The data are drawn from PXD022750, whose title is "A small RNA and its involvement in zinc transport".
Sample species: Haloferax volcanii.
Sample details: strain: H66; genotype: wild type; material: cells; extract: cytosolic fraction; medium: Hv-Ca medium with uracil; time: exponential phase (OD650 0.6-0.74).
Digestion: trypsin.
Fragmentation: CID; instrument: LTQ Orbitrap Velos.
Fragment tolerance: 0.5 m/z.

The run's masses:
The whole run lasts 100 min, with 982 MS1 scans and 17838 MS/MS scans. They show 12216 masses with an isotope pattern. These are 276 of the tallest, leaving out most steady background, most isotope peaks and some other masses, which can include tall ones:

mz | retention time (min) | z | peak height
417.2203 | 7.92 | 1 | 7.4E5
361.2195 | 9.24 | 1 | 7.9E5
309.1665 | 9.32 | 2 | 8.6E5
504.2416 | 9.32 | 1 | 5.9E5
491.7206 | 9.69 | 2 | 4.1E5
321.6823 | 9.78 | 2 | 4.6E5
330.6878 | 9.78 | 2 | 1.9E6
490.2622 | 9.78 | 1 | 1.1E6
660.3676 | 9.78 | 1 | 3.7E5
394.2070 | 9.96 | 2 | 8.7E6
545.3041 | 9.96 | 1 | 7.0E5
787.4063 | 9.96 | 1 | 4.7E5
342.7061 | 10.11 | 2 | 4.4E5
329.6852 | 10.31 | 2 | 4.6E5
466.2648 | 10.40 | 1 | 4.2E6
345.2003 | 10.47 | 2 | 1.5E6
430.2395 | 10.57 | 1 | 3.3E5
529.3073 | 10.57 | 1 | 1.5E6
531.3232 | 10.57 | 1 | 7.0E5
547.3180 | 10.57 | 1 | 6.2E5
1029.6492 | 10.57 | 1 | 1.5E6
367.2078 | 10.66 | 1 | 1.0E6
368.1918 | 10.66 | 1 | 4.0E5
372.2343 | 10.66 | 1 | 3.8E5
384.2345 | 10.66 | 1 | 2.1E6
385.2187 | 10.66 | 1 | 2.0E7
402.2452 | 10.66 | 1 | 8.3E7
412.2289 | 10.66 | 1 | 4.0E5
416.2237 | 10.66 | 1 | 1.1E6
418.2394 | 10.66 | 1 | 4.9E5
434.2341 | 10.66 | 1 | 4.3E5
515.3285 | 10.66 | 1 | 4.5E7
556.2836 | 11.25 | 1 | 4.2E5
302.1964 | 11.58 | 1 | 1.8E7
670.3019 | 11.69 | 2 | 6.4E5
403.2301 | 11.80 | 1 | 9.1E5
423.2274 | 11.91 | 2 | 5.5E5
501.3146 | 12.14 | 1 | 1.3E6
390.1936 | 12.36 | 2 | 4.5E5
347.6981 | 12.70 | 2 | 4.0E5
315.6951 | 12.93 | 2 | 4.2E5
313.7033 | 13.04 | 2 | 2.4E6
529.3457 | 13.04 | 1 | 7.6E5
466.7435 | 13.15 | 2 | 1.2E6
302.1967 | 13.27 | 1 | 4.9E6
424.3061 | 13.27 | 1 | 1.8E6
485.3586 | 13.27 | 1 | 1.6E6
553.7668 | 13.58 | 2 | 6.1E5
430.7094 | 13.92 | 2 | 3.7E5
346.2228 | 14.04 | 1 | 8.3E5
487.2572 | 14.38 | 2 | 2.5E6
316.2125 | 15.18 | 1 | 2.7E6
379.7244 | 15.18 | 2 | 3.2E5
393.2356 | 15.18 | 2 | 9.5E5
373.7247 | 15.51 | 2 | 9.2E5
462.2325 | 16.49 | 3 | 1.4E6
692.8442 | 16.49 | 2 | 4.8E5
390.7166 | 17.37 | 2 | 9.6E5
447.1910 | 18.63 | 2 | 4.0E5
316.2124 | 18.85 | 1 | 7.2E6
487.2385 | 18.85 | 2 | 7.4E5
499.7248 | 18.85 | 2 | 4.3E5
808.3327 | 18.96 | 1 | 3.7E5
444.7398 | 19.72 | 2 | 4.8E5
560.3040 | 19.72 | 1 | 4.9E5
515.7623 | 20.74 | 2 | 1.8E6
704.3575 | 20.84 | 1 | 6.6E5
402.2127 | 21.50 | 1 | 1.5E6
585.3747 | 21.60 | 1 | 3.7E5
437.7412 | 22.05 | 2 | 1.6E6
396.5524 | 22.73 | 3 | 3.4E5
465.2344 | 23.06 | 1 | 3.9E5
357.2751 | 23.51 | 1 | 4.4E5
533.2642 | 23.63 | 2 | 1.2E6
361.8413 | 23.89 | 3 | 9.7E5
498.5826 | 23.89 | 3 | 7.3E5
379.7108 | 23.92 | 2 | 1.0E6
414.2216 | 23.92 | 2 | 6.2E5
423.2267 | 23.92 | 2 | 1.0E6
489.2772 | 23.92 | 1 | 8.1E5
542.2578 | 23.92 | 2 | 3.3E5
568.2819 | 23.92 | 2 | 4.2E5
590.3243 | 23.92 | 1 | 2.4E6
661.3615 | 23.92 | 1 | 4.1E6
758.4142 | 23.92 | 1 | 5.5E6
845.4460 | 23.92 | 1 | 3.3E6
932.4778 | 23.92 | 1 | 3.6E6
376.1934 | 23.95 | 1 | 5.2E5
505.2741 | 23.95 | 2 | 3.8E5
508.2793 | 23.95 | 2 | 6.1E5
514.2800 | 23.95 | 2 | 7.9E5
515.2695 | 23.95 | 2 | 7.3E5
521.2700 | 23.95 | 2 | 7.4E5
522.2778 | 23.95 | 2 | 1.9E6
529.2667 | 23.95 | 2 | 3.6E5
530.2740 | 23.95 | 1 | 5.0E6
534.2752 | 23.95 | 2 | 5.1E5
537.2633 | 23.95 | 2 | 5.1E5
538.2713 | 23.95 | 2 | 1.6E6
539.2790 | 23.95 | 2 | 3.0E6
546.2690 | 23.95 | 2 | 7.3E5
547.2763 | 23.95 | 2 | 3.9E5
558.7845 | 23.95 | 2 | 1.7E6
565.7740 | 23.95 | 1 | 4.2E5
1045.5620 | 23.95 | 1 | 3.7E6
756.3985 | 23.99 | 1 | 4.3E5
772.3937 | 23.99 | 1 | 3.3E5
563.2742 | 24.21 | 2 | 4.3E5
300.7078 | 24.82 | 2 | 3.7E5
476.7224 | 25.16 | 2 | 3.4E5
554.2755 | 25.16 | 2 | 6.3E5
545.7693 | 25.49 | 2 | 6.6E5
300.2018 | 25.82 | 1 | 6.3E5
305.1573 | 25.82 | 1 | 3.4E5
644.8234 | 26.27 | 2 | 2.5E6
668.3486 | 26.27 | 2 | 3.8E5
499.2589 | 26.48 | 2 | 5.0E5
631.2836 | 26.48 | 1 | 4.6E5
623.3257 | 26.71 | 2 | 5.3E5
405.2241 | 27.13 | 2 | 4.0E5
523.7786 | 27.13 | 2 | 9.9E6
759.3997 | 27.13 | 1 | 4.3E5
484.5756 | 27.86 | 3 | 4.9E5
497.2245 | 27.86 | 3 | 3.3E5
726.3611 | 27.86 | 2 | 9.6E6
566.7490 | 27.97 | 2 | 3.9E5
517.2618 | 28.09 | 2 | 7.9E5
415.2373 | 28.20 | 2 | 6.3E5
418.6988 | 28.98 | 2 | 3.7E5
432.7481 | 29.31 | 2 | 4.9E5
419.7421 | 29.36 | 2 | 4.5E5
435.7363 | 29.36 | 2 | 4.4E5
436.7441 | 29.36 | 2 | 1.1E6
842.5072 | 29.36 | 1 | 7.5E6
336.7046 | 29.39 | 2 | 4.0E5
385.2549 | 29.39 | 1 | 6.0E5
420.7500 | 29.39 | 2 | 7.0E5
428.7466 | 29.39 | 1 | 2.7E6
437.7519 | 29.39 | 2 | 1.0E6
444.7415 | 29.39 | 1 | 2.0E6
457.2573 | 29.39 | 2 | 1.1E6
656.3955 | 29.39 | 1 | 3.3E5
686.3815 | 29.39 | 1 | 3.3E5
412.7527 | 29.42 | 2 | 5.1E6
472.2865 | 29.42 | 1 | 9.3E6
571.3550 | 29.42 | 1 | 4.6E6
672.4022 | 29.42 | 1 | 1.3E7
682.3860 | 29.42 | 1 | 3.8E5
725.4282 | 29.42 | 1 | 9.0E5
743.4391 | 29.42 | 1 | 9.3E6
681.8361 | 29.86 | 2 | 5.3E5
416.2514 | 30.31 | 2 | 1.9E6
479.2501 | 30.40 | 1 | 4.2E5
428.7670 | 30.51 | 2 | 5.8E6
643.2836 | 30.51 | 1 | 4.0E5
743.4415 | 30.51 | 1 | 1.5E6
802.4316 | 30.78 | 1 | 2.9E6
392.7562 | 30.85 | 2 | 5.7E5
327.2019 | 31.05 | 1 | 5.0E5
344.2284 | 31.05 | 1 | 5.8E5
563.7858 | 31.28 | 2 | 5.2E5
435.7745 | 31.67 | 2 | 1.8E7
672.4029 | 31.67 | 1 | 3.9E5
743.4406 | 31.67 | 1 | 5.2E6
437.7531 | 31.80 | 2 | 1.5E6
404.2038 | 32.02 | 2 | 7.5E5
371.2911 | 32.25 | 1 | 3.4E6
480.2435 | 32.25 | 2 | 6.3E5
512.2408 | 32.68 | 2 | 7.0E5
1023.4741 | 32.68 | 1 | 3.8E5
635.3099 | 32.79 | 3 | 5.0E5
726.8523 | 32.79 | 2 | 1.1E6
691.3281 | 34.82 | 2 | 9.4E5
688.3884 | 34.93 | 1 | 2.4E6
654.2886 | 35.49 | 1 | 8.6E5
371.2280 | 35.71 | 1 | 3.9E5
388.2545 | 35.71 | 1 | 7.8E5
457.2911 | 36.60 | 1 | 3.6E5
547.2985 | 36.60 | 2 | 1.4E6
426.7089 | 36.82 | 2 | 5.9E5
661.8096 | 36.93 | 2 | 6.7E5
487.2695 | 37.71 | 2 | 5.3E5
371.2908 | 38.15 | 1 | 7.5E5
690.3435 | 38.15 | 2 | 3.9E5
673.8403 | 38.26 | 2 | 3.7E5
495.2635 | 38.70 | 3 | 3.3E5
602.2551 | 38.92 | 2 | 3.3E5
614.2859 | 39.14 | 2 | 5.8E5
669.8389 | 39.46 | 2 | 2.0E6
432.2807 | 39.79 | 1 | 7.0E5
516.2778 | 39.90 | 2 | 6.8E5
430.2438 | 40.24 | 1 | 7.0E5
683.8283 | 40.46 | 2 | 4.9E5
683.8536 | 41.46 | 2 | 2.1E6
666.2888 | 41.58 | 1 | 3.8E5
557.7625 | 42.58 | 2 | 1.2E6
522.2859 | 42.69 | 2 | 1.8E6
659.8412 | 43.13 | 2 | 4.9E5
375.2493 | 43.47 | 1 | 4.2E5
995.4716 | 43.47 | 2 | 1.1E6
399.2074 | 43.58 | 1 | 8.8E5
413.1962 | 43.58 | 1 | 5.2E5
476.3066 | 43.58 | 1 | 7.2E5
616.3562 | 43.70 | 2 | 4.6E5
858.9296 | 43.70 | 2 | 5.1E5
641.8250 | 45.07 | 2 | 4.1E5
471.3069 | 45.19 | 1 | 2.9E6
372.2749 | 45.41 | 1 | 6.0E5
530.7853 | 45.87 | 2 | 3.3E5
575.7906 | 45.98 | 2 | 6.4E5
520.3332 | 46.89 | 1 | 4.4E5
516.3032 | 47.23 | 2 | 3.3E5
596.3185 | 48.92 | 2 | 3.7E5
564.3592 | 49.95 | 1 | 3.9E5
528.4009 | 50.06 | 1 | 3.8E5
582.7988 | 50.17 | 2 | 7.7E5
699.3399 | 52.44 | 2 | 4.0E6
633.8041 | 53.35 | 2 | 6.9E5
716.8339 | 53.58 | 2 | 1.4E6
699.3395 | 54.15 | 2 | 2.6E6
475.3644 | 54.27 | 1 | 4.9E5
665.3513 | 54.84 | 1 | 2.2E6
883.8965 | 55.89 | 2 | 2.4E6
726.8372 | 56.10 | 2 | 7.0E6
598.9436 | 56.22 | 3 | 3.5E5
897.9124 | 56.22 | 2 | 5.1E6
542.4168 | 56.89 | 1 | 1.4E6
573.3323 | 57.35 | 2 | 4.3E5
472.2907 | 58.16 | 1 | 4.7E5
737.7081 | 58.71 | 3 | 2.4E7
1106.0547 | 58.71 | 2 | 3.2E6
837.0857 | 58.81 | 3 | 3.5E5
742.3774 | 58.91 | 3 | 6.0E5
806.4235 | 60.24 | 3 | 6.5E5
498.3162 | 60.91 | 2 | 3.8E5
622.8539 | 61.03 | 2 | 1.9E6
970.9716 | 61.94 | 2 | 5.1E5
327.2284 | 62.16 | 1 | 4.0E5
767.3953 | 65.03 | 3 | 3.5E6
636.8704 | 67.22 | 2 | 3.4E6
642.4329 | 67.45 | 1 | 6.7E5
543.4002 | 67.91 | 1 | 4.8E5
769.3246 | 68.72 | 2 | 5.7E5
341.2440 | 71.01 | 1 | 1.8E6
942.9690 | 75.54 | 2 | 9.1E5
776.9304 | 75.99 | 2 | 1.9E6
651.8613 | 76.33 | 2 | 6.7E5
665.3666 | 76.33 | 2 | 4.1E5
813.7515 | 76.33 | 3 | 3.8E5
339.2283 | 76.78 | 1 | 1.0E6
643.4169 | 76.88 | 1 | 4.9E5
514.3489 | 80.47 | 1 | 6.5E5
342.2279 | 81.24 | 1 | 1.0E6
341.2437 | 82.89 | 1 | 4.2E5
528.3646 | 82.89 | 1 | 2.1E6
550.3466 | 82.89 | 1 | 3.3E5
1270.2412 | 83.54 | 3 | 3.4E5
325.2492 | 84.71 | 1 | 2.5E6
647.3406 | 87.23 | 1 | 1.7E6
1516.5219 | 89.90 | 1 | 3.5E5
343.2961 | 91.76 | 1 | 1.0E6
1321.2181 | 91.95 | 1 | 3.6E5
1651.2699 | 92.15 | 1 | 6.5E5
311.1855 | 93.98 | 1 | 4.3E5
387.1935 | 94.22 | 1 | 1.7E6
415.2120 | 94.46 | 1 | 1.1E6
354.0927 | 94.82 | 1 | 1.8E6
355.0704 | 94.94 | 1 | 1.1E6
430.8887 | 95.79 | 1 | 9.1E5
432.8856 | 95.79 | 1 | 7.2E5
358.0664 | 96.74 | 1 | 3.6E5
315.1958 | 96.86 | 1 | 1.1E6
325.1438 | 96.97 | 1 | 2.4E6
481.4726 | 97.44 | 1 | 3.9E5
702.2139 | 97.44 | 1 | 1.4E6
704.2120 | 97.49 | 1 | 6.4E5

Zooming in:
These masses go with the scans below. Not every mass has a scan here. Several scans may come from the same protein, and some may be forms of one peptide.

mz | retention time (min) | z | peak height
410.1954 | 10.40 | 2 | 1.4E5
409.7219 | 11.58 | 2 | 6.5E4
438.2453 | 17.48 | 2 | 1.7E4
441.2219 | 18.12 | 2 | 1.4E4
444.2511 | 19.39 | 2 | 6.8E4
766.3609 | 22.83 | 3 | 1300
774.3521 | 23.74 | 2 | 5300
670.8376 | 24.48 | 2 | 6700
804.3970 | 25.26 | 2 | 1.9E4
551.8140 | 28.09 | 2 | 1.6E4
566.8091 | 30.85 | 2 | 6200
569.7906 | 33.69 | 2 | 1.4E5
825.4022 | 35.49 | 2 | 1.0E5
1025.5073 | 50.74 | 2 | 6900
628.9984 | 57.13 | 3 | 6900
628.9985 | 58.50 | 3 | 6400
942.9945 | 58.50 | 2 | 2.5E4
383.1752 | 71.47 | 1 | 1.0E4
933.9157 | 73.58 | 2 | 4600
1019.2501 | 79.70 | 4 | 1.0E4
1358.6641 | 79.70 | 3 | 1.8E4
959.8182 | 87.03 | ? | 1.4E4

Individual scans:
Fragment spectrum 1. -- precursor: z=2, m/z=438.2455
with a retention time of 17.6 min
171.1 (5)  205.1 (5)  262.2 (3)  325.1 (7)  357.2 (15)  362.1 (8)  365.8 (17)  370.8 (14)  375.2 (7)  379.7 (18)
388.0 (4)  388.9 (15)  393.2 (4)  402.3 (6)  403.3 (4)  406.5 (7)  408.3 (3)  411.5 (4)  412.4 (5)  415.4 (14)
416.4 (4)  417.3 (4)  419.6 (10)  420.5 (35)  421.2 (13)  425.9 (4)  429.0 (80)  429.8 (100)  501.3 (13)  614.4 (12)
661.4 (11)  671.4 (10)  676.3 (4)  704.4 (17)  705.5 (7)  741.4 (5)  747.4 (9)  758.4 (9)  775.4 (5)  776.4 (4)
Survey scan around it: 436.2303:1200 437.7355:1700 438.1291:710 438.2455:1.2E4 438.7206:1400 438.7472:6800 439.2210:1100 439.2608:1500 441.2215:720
Explained peaks: 205.1 (y2 +SV); 262.2 (y3 +G); 375.2 (y4 +I); 747.4 (y7 +KED); 501.3 (b4); 614.4 (b5 +I); 671.4 (b6 +G); 758.4 (b7 +S); 379.7 (b7(2+)); 357.2 (y4-H2O); 741.4 (b7-NH3); 429.0 (prec-H2O(2+))
ID: KKEDIGSV
Chance of being right: 99%
Source protein: Cobalamin import system permease protein BtuC (FQA18_17095, O34182)

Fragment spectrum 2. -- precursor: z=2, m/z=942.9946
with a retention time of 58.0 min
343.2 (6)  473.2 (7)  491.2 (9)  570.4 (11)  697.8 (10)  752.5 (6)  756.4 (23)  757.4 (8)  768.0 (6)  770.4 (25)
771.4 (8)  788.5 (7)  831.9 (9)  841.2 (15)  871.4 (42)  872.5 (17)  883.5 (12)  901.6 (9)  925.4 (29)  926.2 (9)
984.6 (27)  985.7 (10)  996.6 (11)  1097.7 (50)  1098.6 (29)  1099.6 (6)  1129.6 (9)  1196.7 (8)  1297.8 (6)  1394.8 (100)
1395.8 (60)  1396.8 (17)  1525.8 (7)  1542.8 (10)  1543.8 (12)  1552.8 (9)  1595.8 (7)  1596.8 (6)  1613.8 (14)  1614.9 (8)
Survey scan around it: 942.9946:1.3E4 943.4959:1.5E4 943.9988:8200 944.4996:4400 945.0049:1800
Explained peaks: 343.2 (y3 +APR); 570.4 (y5 +QV); 756.4 (y7 +GE); 871.4 (y8 +D); 984.6 (y9 +I); 1097.7 (y10 +L); 1196.7 (y11 +V); 1394.8 (y13 +PT); 697.8 (y13(2+)); 1552.8 (y15 +GT); 841.2 (y16(2+) +Q); 491.2 (b5); 788.5 (b8 +PTV); 901.6 (b9 +L); 1129.6 (b11 +ID); 1542.8 (b15); 1613.8 (b16 +A); 768.0 (y15-H2O(2+)); 831.9 (y16-H2O(2+)); 473.2 (b5-H2O); 770.4 (b8-H2O); 883.5 (b9-H2O); 996.6 (b10-H2O); 1525.8 (b15-NH3); 1595.8 (b16-H2O); 757.4 (y7 13C); 872.5 (y8 13C); 985.7 (y9 13C); 1098.6 (y10 13C); 1395.8 (y13 13C); 1614.9 (b16 13C)
ID: GFQGTPTVLIDGEQVAPR
Chance of being right: 99%
Source protein: DsbA family protein (JK351_00690, A0A8T5CTJ4)

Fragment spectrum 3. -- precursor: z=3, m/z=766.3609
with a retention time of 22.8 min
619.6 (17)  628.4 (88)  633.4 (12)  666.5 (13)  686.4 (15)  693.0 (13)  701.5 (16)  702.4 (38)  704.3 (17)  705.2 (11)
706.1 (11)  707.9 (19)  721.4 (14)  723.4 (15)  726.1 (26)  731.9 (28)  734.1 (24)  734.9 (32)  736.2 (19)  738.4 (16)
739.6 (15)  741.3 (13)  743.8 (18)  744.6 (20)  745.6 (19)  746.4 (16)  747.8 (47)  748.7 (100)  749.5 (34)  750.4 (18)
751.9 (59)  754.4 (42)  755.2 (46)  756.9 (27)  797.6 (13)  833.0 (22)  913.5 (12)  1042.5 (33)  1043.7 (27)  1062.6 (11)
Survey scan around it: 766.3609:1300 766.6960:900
Explained peaks: 633.4 (y7); 704.3 (y8 +A); 628.4 (y13(2+)); 693.0 (y14(2+) +E); 913.5 (b8); 1042.5 (b9 +E); 797.6 (b14(2+)); 833.0 (b15(2+) +A); 1043.7 (b9 13C)
ID: AIREEQADEPPENNAAATSGAR
Chance of being right: 60%
Source protein: Putative phosphate/phosphonate ABC transporter ATP-binding protein (C498_16473, A0A384L6Y9), if the peptide is right

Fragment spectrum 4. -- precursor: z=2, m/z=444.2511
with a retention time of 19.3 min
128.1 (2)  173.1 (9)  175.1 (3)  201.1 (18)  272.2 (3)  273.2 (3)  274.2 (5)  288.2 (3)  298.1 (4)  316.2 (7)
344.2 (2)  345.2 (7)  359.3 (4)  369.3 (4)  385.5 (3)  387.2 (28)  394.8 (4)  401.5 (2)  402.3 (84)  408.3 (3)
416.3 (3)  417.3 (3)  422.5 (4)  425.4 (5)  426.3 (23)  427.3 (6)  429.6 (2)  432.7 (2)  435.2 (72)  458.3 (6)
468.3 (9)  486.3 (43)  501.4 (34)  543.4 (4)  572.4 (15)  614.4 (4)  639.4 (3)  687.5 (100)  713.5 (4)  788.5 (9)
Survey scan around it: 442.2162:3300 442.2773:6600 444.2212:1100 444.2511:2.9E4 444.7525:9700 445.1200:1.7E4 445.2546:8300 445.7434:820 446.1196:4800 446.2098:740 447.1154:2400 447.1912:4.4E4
Explained peaks: 175.1 (y1 +R); 274.2 (y2 +V); 345.2 (y3 +A); 402.3 (y4 +G); 501.4 (y5 +V); 572.4 (y6 +A); 687.5 (y7 +D); 788.5 (y8 +T); 394.8 (y8(2+)); 201.1 (b2 +VT); 316.2 (b3 +D); 387.2 (b4 +A); 486.3 (b5 +V); 543.4 (b6 +G); 614.4 (b7 +A); 713.5 (b8 +V); 298.1 (b3-H2O); 369.3 (b4-H2O); 468.3 (b5-H2O); 173.1 (a2); 288.2 (a3); 359.3 (a4); 458.3 (a5); 435.2 (prec-H2O(2+))
ID: VTDAVGAVR
Chance of being right: 99%
Source protein: Cobalamin import system permease protein BtuC (FQA18_17095, O34182)

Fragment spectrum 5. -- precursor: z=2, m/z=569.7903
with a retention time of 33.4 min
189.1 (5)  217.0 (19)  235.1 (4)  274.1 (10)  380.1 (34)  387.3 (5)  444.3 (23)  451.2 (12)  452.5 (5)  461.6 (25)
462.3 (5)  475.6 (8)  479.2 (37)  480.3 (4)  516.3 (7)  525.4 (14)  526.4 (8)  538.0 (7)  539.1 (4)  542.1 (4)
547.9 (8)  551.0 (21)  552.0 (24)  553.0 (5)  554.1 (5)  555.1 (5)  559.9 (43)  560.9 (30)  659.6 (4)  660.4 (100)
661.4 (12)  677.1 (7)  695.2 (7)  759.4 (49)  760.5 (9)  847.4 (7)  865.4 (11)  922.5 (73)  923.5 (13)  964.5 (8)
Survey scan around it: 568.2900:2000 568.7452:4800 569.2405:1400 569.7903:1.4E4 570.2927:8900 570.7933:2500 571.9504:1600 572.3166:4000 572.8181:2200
Explained peaks: 274.1 (y2 +VR); 387.3 (y3 +I); 444.3 (y4 +G); 660.4 (y6 +SE); 759.4 (y7 +V); 922.5 (y8 +Y); 461.6 (y8(2+)); 217.0 (b2 +SE); 380.1 (b3 +Y); 479.2 (b4 +V); 695.2 (b6 +SE); 865.4 (b8 +GI); 964.5 (b9 +V); 847.4 (b8-H2O); 189.1 (a2); 451.2 (a4); 480.3 (b4 13C); 661.4 (y6 13C); 760.5 (y7 13C); 923.5 (y8 13C)
ID: SEYVSEGIVR
Chance of being right: 99%
Source protein: DsbA family protein (JK351_00690, A0A8T5CTJ4)

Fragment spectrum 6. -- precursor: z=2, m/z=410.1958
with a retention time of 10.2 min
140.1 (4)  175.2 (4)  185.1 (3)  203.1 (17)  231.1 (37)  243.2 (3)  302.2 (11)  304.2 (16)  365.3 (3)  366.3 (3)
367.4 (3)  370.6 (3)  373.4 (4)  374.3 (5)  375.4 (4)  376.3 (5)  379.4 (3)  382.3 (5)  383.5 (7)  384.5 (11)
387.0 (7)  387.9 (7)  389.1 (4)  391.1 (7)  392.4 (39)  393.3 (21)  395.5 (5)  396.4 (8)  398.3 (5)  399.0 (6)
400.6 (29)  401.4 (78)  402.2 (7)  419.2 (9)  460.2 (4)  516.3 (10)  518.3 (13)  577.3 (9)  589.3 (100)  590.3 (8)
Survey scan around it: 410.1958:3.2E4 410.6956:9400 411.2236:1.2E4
Explained peaks: 175.2 (y1 +R); 304.2 (y2 +E); 419.2 (y3 +D); 518.3 (y4 +V); 589.3 (y5 +A); 231.1 (b2 +TE); 302.2 (b3 +A); 516.3 (b5 +VD); 203.1 (a2); 401.4 (prec-H2O(2+)); 590.3 (y5 13C)
ID: TEAVDER
Chance of being right: 99%
Source protein: DsbA family protein (JK351_00690, A0A8T5CTJ4)

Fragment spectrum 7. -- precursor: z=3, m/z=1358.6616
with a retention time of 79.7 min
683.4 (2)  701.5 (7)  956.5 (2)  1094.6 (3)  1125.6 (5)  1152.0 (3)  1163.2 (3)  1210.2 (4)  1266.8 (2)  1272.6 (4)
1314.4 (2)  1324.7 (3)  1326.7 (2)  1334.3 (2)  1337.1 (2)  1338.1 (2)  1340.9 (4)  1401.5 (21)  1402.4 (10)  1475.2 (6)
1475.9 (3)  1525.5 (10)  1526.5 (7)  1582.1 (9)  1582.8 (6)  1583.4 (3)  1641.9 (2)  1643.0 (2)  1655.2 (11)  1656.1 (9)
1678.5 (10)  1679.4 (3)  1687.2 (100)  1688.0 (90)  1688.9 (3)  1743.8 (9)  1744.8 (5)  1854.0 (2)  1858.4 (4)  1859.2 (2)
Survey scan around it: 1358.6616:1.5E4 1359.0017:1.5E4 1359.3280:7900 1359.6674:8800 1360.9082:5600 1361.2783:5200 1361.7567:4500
Explained peaks: 1152.0 (y20(2+)); 1324.7 (y23(2+) +DDD); 1401.5 (y25(2+) +PG); 1475.2 (y26(2+) +M[Oxidation]); 1525.5 (y27(2+) +T); 1582.1 (y28(2+) +L); 1687.2 (y30(2+) +PI); 1858.4 (y33(2+) +TQI); 701.5 (b7); 1125.6 (b11); 1272.6 (b12 +M[Oxidation]); 1678.5 (y30-H2O(2+)); 683.4 (b7-H2O); 1743.8 (y31(2+) or a17)
ID: DGSVTQIPILTM[Oxidation]PGDDDTHPIPDLTGYITEGQ[Deamidated]IYIDR
Chance of being right: 15%
Next best: DGSVTQIPILTM[Oxidation]PGDDDTHPIPDLTGYITEGQIYIDR with an M+1 precursor, 10%
Either deamidation, or the instrument picked a heavier isotope.
Source protein: A-type ATP synthase subunit B (atpB, Q48333), if the peptide is right

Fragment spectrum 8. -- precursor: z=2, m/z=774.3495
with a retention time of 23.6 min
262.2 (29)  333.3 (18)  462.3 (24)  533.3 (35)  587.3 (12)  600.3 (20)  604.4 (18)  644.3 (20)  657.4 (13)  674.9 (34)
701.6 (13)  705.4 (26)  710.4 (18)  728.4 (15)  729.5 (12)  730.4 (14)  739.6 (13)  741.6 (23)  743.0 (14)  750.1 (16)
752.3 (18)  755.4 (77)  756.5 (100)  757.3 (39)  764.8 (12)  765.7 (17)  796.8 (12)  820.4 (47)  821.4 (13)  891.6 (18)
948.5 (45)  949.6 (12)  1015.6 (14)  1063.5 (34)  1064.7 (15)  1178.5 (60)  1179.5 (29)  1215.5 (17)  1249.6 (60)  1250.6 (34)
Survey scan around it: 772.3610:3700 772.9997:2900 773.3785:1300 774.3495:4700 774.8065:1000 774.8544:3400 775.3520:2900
Explained peaks: 333.3 (y3 +SAR); 462.3 (y4 +E); 533.3 (y5 +A); 604.4 (y6 +A); 705.4 (y7 +T); 820.4 (y8 +D); 891.6 (y9 +A); 948.5 (y10 +G); 1063.5 (y11 +D); 1178.5 (y12 +D); 1249.6 (y13 +A); 674.9 (y14(2+) +V); 600.3 (b7); 657.4 (b8 +G); 728.4 (b9 +A); 1015.6 (b12 +DTA); 1215.5 (b14 +AE); 587.3 (y6-NH3); 710.4 (y15(2+) or b9-H2O); 765.7 (prec-H2O(2+)); 821.4 (y8 13C); 949.6 (y10 13C); 1064.7 (y11 13C); 1179.5 (y12 13C); 1250.6 (y13 13C)
ID: GAAVADDGADTAAESAR
Chance of being right: 99%
Source protein: Secretion system protein (FQA18_00525, A0A6C0USH9)

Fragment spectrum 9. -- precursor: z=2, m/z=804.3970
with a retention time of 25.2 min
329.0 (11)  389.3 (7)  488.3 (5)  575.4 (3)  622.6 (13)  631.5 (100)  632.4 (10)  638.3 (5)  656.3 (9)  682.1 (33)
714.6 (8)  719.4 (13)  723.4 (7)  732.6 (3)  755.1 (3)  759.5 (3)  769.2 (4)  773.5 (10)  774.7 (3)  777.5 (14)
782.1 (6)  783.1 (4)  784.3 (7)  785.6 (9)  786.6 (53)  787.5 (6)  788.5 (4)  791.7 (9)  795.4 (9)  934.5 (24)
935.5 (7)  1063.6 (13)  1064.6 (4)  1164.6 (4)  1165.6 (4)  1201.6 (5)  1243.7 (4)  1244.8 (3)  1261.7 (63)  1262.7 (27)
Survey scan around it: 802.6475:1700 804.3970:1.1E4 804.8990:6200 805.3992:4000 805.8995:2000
Explained peaks: 389.3 (y3 +LTR); 488.3 (y4 +V); 575.4 (y5 +S); 719.4 (y7 +SG); 934.5 (y9 +QS); 1063.6 (y10 +E); 1164.6 (y11 +T); 1261.7 (y12 +P); 631.5 (y12(2+)); 682.1 (y13(2+) +T); 732.6 (y14(2+) +T); 1243.7 (y12-H2O); 622.6 (y12-H2O(2+)); 723.4 (y14-H2O(2+)); 329.0 (b4-H2O); 656.3 (b7-H2O); 784.3 (b8-H2O); 1201.6 (b13-H2O); 795.4 (prec-H2O(2+)); 935.5 (y9 13C); 1064.6 (y10 13C); 1244.8 (y12-H2O 13C); 1262.7 (y12 13C)
ID: SGTTPTEQSSGSVLTR
Chance of being right: 99%
Source protein: Cobalamin import system permease protein BtuC (JK351_17160, A0A8T5C6A7)

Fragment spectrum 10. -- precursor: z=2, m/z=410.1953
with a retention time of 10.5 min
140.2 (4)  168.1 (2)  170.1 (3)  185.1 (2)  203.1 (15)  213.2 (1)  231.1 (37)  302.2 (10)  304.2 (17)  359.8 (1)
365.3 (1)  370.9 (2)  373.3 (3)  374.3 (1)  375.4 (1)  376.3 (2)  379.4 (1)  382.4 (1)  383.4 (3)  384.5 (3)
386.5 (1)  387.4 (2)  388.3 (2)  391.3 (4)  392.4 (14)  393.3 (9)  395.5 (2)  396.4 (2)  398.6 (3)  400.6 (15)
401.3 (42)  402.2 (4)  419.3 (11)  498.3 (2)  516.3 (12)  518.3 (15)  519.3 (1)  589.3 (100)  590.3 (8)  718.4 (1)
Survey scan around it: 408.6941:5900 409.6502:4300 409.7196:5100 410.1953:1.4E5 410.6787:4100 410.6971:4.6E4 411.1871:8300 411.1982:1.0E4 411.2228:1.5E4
Same precursor as scan 6 and at about the same time. Recurring here: that scan's b2, b3, b5, y2, y3, y4 and y5.
Explained peaks: 304.2 (y2 +ER); 419.3 (y3 +D); 518.3 (y4 +V); 589.3 (y5 +A); 231.1 (b2 +TE); 302.2 (b3 +A); 516.3 (b5 +VD); 498.3 (b5-H2O); 203.1 (a2); 373.3 (a4); 519.3 (y4 13C); 590.3 (y5 13C)
ID: TEAVDER
Chance of being right: 99%
Source protein: DsbA family protein (JK351_00690, A0A8T5CTJ4)

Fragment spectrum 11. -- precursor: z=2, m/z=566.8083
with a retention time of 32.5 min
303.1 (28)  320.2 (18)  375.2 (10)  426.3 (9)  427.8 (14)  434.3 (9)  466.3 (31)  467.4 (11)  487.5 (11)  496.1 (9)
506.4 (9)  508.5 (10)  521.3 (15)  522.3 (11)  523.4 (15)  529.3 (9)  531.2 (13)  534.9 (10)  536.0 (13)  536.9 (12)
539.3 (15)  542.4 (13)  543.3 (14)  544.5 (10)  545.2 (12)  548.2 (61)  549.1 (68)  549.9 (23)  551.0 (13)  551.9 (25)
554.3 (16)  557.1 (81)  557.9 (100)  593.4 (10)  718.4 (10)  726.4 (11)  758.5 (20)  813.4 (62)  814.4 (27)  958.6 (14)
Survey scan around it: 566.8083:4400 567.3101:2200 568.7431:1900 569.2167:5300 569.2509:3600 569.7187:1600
Explained peaks: 375.2 (y3 +AER); 813.4 (y7); 320.2 (b2 +YR); 758.5 (b6); 958.6 (b8 +AE); 303.1 (b2-NH3); 557.9 (prec-H2O(2+)); 814.4 (y7 13C)
ID: YRPLVEAER
Chance of being right: 90%
Source protein: DsbA family protein (JK351_00690, A0A8T5CTJ4)

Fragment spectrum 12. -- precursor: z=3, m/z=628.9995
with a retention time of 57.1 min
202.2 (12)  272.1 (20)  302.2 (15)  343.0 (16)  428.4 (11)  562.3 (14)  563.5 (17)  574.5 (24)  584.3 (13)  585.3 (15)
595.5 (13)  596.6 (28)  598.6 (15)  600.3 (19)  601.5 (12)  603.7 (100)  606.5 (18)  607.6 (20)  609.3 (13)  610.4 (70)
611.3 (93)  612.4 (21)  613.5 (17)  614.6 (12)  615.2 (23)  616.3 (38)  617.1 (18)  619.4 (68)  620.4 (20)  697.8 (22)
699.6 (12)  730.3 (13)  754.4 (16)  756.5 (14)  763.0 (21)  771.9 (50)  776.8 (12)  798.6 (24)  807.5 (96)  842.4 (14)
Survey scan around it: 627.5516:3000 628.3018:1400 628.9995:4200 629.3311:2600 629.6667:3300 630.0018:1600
The same neutral mass as scan 2, in a different charge state. Recurring here: scan 2's y3, y7 and y13(2+).
Explained peaks: 272.1 (y2 +PR); 343.0 (y3 +A); 756.5 (y7); 697.8 (y13(2+)); 776.8 (y15(2+) +GT); 771.9 (b15(2+)); 807.5 (b16(2+) +A); 763.0 (b15-H2O(2+)); 798.6 (b16-H2O(2+))
ID: GFQGTPTVLIDGEQVAPR
Chance of being right: 90%
Source protein: DsbA family protein (JK351_00690, A0A8T5CTJ4)

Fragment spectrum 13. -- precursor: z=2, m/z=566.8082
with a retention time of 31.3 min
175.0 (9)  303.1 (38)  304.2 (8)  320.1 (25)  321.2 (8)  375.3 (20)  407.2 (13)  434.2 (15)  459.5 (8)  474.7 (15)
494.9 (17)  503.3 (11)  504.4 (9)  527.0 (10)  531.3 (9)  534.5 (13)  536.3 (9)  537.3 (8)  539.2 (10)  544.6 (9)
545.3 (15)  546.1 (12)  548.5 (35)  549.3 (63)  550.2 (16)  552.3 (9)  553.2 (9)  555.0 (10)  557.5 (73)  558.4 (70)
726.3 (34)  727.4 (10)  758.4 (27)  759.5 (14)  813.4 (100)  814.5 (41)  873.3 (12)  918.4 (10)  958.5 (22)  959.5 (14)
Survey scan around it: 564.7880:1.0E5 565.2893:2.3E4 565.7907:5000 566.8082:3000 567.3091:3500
The same precursor as scan 11. The peaks in common include scan 11's b2, b6, b8, y3 and y7.
Explained peaks: 175.0 (y1 +R); 304.2 (y2 +E); 375.3 (y3 +A); 813.4 (y7); 407.2 (y7(2+)); 320.1 (b2 +YR); 758.4 (b6); 958.5 (b8 +AE); 303.1 (b2-NH3); 557.5 (prec-H2O(2+)); 759.5 (b6 13C); 814.5 (y7 13C); 959.5 (b8 13C)
ID: YRPLVEAER
Chance of being right: 99%
Source protein: DsbA family protein (JK351_00690, A0A8T5CTJ4)

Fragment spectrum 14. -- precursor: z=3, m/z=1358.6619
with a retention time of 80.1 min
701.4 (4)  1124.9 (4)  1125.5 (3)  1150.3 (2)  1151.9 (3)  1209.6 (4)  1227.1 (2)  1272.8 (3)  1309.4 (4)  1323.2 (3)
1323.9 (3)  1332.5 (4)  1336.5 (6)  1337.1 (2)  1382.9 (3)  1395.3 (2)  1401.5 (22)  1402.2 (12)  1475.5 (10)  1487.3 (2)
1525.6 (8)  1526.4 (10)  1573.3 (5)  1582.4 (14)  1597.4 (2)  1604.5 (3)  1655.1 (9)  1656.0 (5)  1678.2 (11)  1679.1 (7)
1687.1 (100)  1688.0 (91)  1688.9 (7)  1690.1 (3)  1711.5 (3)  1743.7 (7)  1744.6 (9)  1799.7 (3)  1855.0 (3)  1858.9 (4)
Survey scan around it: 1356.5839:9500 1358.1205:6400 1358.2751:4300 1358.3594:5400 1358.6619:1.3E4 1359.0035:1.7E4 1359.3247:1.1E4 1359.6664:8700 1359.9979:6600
Explained peaks: 1855.0 (y16); 1209.6 (y21(2+)); 1401.5 (y25(2+)); 1475.5 (y26(2+) +M[Oxidation]); 1525.6 (y27(2+) +T); 1582.4 (y28(2+) +L); 1687.1 (y30(2+) +PI); 701.4 (b7); 1125.5 (b11); 1272.8 (b12 +M[Oxidation]); 1323.9 (b25(2+)); 1573.3 (y28-H2O(2+)); 1678.2 (y30-H2O(2+)); 1150.3 (b22-H2O(2+))
ID: DGSVTQIPILTM[Oxidation]PGDDDTHPIPDLTGYITEGQ[Deamidated]IYIDR
Chance of being right: 90%
Source protein: A-type ATP synthase subunit B (atpB, Q48333)

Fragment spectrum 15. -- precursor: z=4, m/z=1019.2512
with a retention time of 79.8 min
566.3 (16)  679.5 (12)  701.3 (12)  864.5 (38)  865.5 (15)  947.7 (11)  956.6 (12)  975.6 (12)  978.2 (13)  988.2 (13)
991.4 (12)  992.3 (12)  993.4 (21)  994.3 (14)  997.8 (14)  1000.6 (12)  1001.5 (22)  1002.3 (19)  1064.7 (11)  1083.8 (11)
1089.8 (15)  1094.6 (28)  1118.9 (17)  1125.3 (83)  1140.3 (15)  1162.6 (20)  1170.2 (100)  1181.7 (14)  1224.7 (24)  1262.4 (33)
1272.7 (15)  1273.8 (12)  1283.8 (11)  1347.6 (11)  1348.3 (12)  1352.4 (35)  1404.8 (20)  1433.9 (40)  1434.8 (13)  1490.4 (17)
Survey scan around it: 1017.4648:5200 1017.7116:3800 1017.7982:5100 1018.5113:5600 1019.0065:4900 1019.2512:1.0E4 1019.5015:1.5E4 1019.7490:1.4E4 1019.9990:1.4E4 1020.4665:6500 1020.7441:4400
Explained peaks: 566.3 (y4); 679.5 (y5 +I); 864.5 (y7 +GQ); 1094.6 (y9 +TE); 1125.3 (y30(3+)); 701.3 (b7); 1272.7 (b12); 1433.9 (b27(2+)); 1490.4 (b28(2+) +I); 1352.4 (b26(2+) or y24(2+)); 865.5 (y7 13C); 1273.8 (b12 13C)
ID: DGSVTQIPILTM[Oxidation]PGDDDTHPIPDLTGYITEGQIYIDR with an M+1 precursor
Chance of being right: 85%
Source protein: A-type ATP synthase subunit B (atpB, Q48333)

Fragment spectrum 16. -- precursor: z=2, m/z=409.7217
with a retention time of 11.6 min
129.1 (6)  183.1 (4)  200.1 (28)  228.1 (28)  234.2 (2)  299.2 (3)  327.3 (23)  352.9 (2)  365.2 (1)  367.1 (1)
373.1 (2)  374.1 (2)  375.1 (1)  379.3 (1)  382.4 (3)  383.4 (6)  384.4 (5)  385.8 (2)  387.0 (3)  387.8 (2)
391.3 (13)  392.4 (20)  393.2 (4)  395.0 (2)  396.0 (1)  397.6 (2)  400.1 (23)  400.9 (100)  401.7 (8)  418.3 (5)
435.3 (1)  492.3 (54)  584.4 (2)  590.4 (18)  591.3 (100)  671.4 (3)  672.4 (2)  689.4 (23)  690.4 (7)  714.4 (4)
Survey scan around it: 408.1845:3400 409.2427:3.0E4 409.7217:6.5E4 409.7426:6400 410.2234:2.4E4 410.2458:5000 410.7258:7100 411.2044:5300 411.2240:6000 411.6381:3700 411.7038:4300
Explained peaks: 234.2 (y2 +SK); 492.3 (y5 +GSN); 591.3 (y6 +V); 228.1 (b2 +NL); 327.3 (b3 +V); 129.1 (y1-H2O); 418.3 (y4-NH3); 200.1 (a2); 299.2 (a3); 400.9 (prec-H2O(2+))
ID: NLVGSNSK
Chance of being right: 99%
Source protein: Cobalamin import system permease protein BtuC (FQA18_17095, O34182)

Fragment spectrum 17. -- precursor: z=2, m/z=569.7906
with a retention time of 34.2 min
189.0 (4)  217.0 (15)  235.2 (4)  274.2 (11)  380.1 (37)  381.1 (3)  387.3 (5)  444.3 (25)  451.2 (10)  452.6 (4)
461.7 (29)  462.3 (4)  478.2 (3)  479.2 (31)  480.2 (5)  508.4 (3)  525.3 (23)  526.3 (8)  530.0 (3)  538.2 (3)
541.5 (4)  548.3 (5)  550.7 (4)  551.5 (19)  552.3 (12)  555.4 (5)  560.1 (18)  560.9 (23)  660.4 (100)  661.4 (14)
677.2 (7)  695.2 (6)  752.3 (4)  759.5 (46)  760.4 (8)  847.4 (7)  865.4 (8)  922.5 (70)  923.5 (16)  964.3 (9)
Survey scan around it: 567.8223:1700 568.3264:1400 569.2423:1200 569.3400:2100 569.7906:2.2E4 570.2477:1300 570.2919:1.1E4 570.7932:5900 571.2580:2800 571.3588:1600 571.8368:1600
The same precursor as scan 5. Shared peaks include that scan's b9, y2, y3, y4, y6, y7, y8 and y8(2+).
Explained peaks: 274.2 (y2 +VR); 387.3 (y3 +I); 444.3 (y4 +G); 660.4 (y6 +SE); 759.5 (y7 +V); 922.5 (y8 +Y); 461.7 (y8(2+)); 217.0 (b2 +SE); 380.1 (b3 +Y); 479.2 (b4 +V); 695.2 (b6 +SE); 752.3 (b7 +G); 865.4 (b8 +I); 964.3 (b9 +V); 555.4 (y5-H2O); 548.3 (b5-H2O); 677.2 (b6-H2O); 847.4 (b8-H2O); 189.0 (a2); 451.2 (a4); 538.2 (a5); 560.9 (prec-H2O(2+)); 381.1 (b3 13C); 480.2 (b4 13C); 661.4 (y6 13C); 760.4 (y7 13C); 923.5 (y8 13C)
ID: SEYVSEGIVR
Chance of being right: 99%
Source protein: DsbA family protein (JK351_00690, A0A8T5CTJ4)

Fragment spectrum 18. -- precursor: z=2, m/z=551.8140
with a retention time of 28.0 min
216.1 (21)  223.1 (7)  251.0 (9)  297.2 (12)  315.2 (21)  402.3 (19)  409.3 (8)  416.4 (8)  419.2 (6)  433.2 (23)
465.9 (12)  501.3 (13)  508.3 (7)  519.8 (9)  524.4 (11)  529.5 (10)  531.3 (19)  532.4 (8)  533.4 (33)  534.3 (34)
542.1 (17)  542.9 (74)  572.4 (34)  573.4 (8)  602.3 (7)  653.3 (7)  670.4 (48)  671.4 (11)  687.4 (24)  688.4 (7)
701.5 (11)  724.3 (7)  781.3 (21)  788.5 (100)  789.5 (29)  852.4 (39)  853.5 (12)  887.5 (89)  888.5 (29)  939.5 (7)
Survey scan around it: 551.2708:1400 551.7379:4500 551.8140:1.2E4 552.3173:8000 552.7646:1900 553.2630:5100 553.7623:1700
Against scan 4, this peptide measures about 215.13 Da heavier. Recurring here: that scan's y4, y5, y6, y7 and y8. Shifted by that mass: that scan's b2 to 416.4 (b4 here), b3 to 531.3 (b5 here), b4 to 602.3 (b6 here), b5 to 701.5 (b7 here).
Explained peaks: 402.3 (y4); 501.3 (y5 +V); 572.4 (y6 +A); 687.4 (y7 +D); 788.5 (y8 +T); 887.5 (y9 +V); 508.3 (y10(2+) +K); 216.1 (b2 +SK); 315.2 (b3 +V); 416.4 (b4 +T); 531.3 (b5 +D); 602.3 (b6 +A); 701.5 (b7 +V); 670.4 (y7-NH3); 297.2 (b3-H2O); 542.9 (prec-H2O(2+)); 532.4 (b5 13C); 573.4 (y6 13C); 671.4 (y7-NH3 13C); 688.4 (y7 13C); 789.5 (y8 13C); 888.5 (y9 13C)
ID: SKVTDAVGAVR
Chance of being right: 99%
Source protein: Cobalamin import system permease protein BtuC (FQA18_17095, O34182)

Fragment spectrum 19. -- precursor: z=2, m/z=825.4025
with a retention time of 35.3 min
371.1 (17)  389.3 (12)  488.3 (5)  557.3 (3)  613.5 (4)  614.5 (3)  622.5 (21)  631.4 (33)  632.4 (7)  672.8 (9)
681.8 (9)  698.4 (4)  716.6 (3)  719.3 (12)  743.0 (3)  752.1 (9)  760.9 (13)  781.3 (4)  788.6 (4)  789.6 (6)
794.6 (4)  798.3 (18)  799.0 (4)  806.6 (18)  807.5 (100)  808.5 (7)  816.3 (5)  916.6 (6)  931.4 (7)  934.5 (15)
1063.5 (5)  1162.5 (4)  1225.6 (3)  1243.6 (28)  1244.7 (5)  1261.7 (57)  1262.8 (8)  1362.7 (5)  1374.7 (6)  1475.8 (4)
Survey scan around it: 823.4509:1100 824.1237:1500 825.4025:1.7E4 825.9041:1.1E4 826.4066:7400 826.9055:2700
Relative to scan 9, the neutral mass is about 42.01 Da heavier. The peaks in common include that scan's y4, y7, y9, y10, y12, y12(2+) and y13(2+).
Explained peaks: 488.3 (y4); 632.4 (y6 +GS); 719.3 (y7 +S); 806.6 (y8 +S); 934.5 (y9 +Q); 1063.5 (y10 +E); 1261.7 (y12 +PT); 631.4 (y12(2+)); 1362.7 (y13 +T); 681.8 (y13(2+)); 760.9 (y15(2+) +GT); 716.6 (b7); 931.4 (b9 +QS); 1162.5 (b12 +SGS); 1374.7 (b14 +VL); 1475.8 (b15 +T); 788.6 (y8-H2O); 916.6 (y9-H2O); 622.5 (y12-H2O(2+)); 672.8 (y13-H2O(2+)); 752.1 (y15-H2O(2+)); 371.1 (b4-H2O); 698.4 (b7-H2O); 389.3 (y3 or b4); 1243.6 (b13-H2O or y12-H2O); 1262.8 (y12 13C)
ID: [Acetyl]-SGTTPTEQSSGSVLTR
Chance of being right: 99%
Source protein: Cobalamin import system permease protein BtuC (JK351_17160, A0A8T5C6A7)

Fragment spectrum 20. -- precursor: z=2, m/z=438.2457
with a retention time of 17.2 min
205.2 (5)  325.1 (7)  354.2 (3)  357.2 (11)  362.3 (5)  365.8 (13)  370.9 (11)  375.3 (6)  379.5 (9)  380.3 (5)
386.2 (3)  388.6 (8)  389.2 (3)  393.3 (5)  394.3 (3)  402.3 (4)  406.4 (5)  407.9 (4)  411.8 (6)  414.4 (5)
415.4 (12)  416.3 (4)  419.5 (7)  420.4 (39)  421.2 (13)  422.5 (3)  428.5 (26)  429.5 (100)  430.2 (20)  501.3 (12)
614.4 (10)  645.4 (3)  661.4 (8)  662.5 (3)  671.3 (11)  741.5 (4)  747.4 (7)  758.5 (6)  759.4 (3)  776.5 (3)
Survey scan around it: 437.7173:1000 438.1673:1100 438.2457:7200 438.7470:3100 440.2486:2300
The same precursor as scan 1 and at about the same time. The peaks in common include scan 1's b4, b5, b6, b7, y2, y4 and y7.
Explained peaks: 205.2 (y2 +SV); 375.3 (y4 +IG); 747.4 (y7 +KED); 386.2 (b3 +KKE); 501.3 (b4 +D); 614.4 (b5 +I); 671.3 (b6 +G); 758.5 (b7 +S); 357.2 (y4-H2O); 370.9 (b7-H2O(2+)); 429.5 (prec-H2O(2+)); 759.4 (b7 13C)
ID: KKEDIGSV
Chance of being right: 99%
Source protein: Cobalamin import system permease protein BtuC (FQA18_17095, O34182)

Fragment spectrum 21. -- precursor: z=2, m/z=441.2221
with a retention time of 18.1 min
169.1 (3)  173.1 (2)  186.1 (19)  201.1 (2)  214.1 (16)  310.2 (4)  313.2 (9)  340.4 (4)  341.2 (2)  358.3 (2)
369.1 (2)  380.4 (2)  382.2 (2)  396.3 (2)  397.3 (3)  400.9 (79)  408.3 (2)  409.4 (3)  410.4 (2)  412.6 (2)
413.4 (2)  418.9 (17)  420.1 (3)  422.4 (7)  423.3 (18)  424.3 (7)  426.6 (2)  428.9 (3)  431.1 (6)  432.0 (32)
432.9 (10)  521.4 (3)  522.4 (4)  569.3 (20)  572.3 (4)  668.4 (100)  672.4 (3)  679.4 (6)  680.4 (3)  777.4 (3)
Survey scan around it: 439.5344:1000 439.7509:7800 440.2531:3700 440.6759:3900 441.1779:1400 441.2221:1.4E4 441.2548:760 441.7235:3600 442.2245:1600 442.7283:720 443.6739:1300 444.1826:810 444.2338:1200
Explained peaks: 310.2 (y2 +YK); 569.3 (y5 +GSD); 668.4 (y6 +V); 214.1 (b2 +NV); 313.2 (b3 +V); 572.3 (b6 +GSD); 186.1 (a2); 432.0 (prec-H2O(2+))
ID: NVVGSDYK
Chance of being right: 90%
Source protein: Cobalamin import system permease protein BtuC (JK351_17160, A0A8T5C6A7)

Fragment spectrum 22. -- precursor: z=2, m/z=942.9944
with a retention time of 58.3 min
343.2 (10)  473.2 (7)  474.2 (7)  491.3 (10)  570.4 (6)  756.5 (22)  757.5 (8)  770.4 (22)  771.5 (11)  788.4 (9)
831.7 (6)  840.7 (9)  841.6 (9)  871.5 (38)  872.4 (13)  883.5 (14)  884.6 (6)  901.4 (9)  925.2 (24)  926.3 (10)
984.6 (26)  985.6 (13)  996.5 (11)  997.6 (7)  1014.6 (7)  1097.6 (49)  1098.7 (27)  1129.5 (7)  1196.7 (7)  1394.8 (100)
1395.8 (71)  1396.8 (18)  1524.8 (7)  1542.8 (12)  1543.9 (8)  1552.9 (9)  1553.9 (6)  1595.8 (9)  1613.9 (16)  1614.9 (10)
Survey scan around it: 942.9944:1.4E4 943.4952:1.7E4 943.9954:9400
The same precursor as scan 2 and at about the same time. Shared peaks include that scan's y3, y7, y8, y9, y10, y11, y13 and y15.
Explained peaks: 343.2 (y3 +APR); 756.5 (y7); 871.5 (y8 +D); 984.6 (y9 +I); 1097.6 (y10 +L); 1196.7 (y11 +V); 1394.8 (y13 +PT); 1552.9 (y15 +GT); 491.3 (b5); 788.4 (b8 +PTV); 901.4 (b9 +L); 1014.6 (b10 +I); 1129.5 (b11 +D); 1542.8 (b15); 1613.9 (b16 +A); 473.2 (b5-H2O); 474.2 (b5-NH3); 770.4 (b8-H2O); 883.5 (b9-H2O); 996.5 (b10-H2O); 1524.8 (b15-H2O); 1595.8 (b16-H2O); 757.5 (y7 13C); 872.4 (y8 13C); 985.6 (y9 13C); 1098.7 (y10 13C); 1395.8 (y13 13C); 1543.9 (b15 13C); 1553.9 (y15 13C); 1614.9 (b16 13C)
ID: GFQGTPTVLIDGEQVAPR
Chance of being right: 99%
Source protein: DsbA family protein (JK351_00690, A0A8T5CTJ4)

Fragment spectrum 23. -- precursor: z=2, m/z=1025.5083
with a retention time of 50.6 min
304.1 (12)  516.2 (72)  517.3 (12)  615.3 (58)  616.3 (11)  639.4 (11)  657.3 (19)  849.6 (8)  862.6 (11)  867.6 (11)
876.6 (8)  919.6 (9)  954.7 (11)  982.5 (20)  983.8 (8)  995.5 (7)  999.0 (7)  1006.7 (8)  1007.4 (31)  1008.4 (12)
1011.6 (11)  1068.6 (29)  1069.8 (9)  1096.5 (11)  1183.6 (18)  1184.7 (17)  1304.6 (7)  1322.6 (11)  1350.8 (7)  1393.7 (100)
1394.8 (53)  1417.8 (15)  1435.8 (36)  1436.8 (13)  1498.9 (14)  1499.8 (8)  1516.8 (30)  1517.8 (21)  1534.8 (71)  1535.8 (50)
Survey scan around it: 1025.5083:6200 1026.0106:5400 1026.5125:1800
Explained peaks: 304.1 (y2 +ER); 516.2 (y4 +PD); 615.3 (y5 +V); 954.7 (y8 +PEI); 1011.6 (y9 +G); 1068.6 (y10 +G); 1183.6 (y11 +D); 1393.7 (y13 +PI); 919.6 (y18(2+)); 657.3 (b7); 867.6 (b9 +PI); 982.5 (b10 +D); 1096.5 (b12 +GG); 1322.6 (b14 +PE); 1435.8 (b15 +I); 1534.8 (b16 +V); 639.4 (b7-H2O); 849.6 (b9-H2O); 1304.6 (b14-H2O); 1417.8 (b15-H2O); 1516.8 (b16-H2O); 517.3 (y4 13C); 616.3 (y5 13C); 1069.8 (y10 13C); 1394.8 (y13 13C); 1436.8 (b15 13C); 1535.8 (b16 13C)
ID: VLDGSGQPIDGGPEIVPDER
Chance of being right: 99%
Source protein: A-type ATP synthase subunit B (atpB, Q48333)

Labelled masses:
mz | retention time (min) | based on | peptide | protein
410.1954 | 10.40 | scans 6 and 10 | TEAVDER | DsbA family protein (A0A8T5CTJ4)
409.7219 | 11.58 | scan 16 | NLVGSNSK | Cobalamin import system permease protein BtuC (O34182)
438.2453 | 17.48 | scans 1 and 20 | KKEDIGSV | Cobalamin import system permease protein BtuC (O34182)
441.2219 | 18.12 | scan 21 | NVVGSDYK | Cobalamin import system permease protein BtuC (A0A8T5C6A7)
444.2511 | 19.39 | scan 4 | VTDAVGAVR | Cobalamin import system permease protein BtuC (O34182)
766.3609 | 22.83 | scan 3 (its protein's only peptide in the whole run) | AIREEQADEPPENNAAATSGAR (uncertain) | Putative phosphate/phosphonate ABC transporter ATP-binding protein (A0A384L6Y9), if the peptide is right (rests on one peptide)
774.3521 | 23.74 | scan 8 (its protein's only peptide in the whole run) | GAAVADDGADTAAESAR | Secretion system protein (A0A6C0USH9) (rests on one peptide)
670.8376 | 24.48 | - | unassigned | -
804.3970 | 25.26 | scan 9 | SGTTPTEQSSGSVLTR | Cobalamin import system permease protein BtuC (A0A8T5C6A7)
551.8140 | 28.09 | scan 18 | SKVTDAVGAVR | Cobalamin import system permease protein BtuC (O34182)
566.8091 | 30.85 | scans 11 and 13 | YRPLVEAER | DsbA family protein (A0A8T5CTJ4)
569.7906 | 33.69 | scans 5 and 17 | SEYVSEGIVR | DsbA family protein (A0A8T5CTJ4)
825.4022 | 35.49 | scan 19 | [Acetyl]-SGTTPTEQSSGSVLTR | Cobalamin import system permease protein BtuC (A0A8T5C6A7)
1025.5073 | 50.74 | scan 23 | VLDGSGQPIDGGPEIVPDER | atpB
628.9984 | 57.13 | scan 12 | GFQGTPTVLIDGEQVAPR | DsbA family protein (A0A8T5CTJ4)
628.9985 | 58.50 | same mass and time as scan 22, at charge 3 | GFQGTPTVLIDGEQVAPR | DsbA family protein (A0A8T5CTJ4)
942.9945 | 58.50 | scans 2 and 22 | GFQGTPTVLIDGEQVAPR | DsbA family protein (A0A8T5CTJ4)
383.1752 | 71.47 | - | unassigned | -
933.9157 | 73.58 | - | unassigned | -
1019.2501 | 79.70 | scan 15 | DGSVTQIPILTM[Oxidation]PGDDDTHPIPDLTGYITEGQIYIDR with an M+1 precursor | atpB
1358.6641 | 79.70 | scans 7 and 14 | DGSVTQIPILTM[Oxidation]PGDDDTHPIPDLTGYITEGQ[Deamidated]IYIDR | atpB
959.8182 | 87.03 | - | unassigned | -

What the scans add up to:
- Scans 1, 4, 16, 18 and 20: 4 peptides of Cobalamin import system permease protein BtuC (FQA18_17095, O34182). These scans cover residues 2-12, 306-313 and 363-370 of its 370 residues.
- Scans 2, 5, 6, 10, 11, 12, 13, 17 and 22: 4 peptides of DsbA family protein (JK351_00690, A0A8T5CTJ4). These scans cover residues 90-99 and 182-215 of its 227 residues.
- Scans 9, 19 and 21: 2 peptides of Cobalamin import system permease protein BtuC (JK351_17160, A0A8T5C6A7). These scans cover residues 2-17 and 307-314 of its 371 residues.
- Scans 14, 15 and 23: 2 peptides of A-type ATP synthase subunit B (atpB, Q48333). These scans cover residues 87-106 and 298-334 of its 468 residues. Scan 7 may belong here too.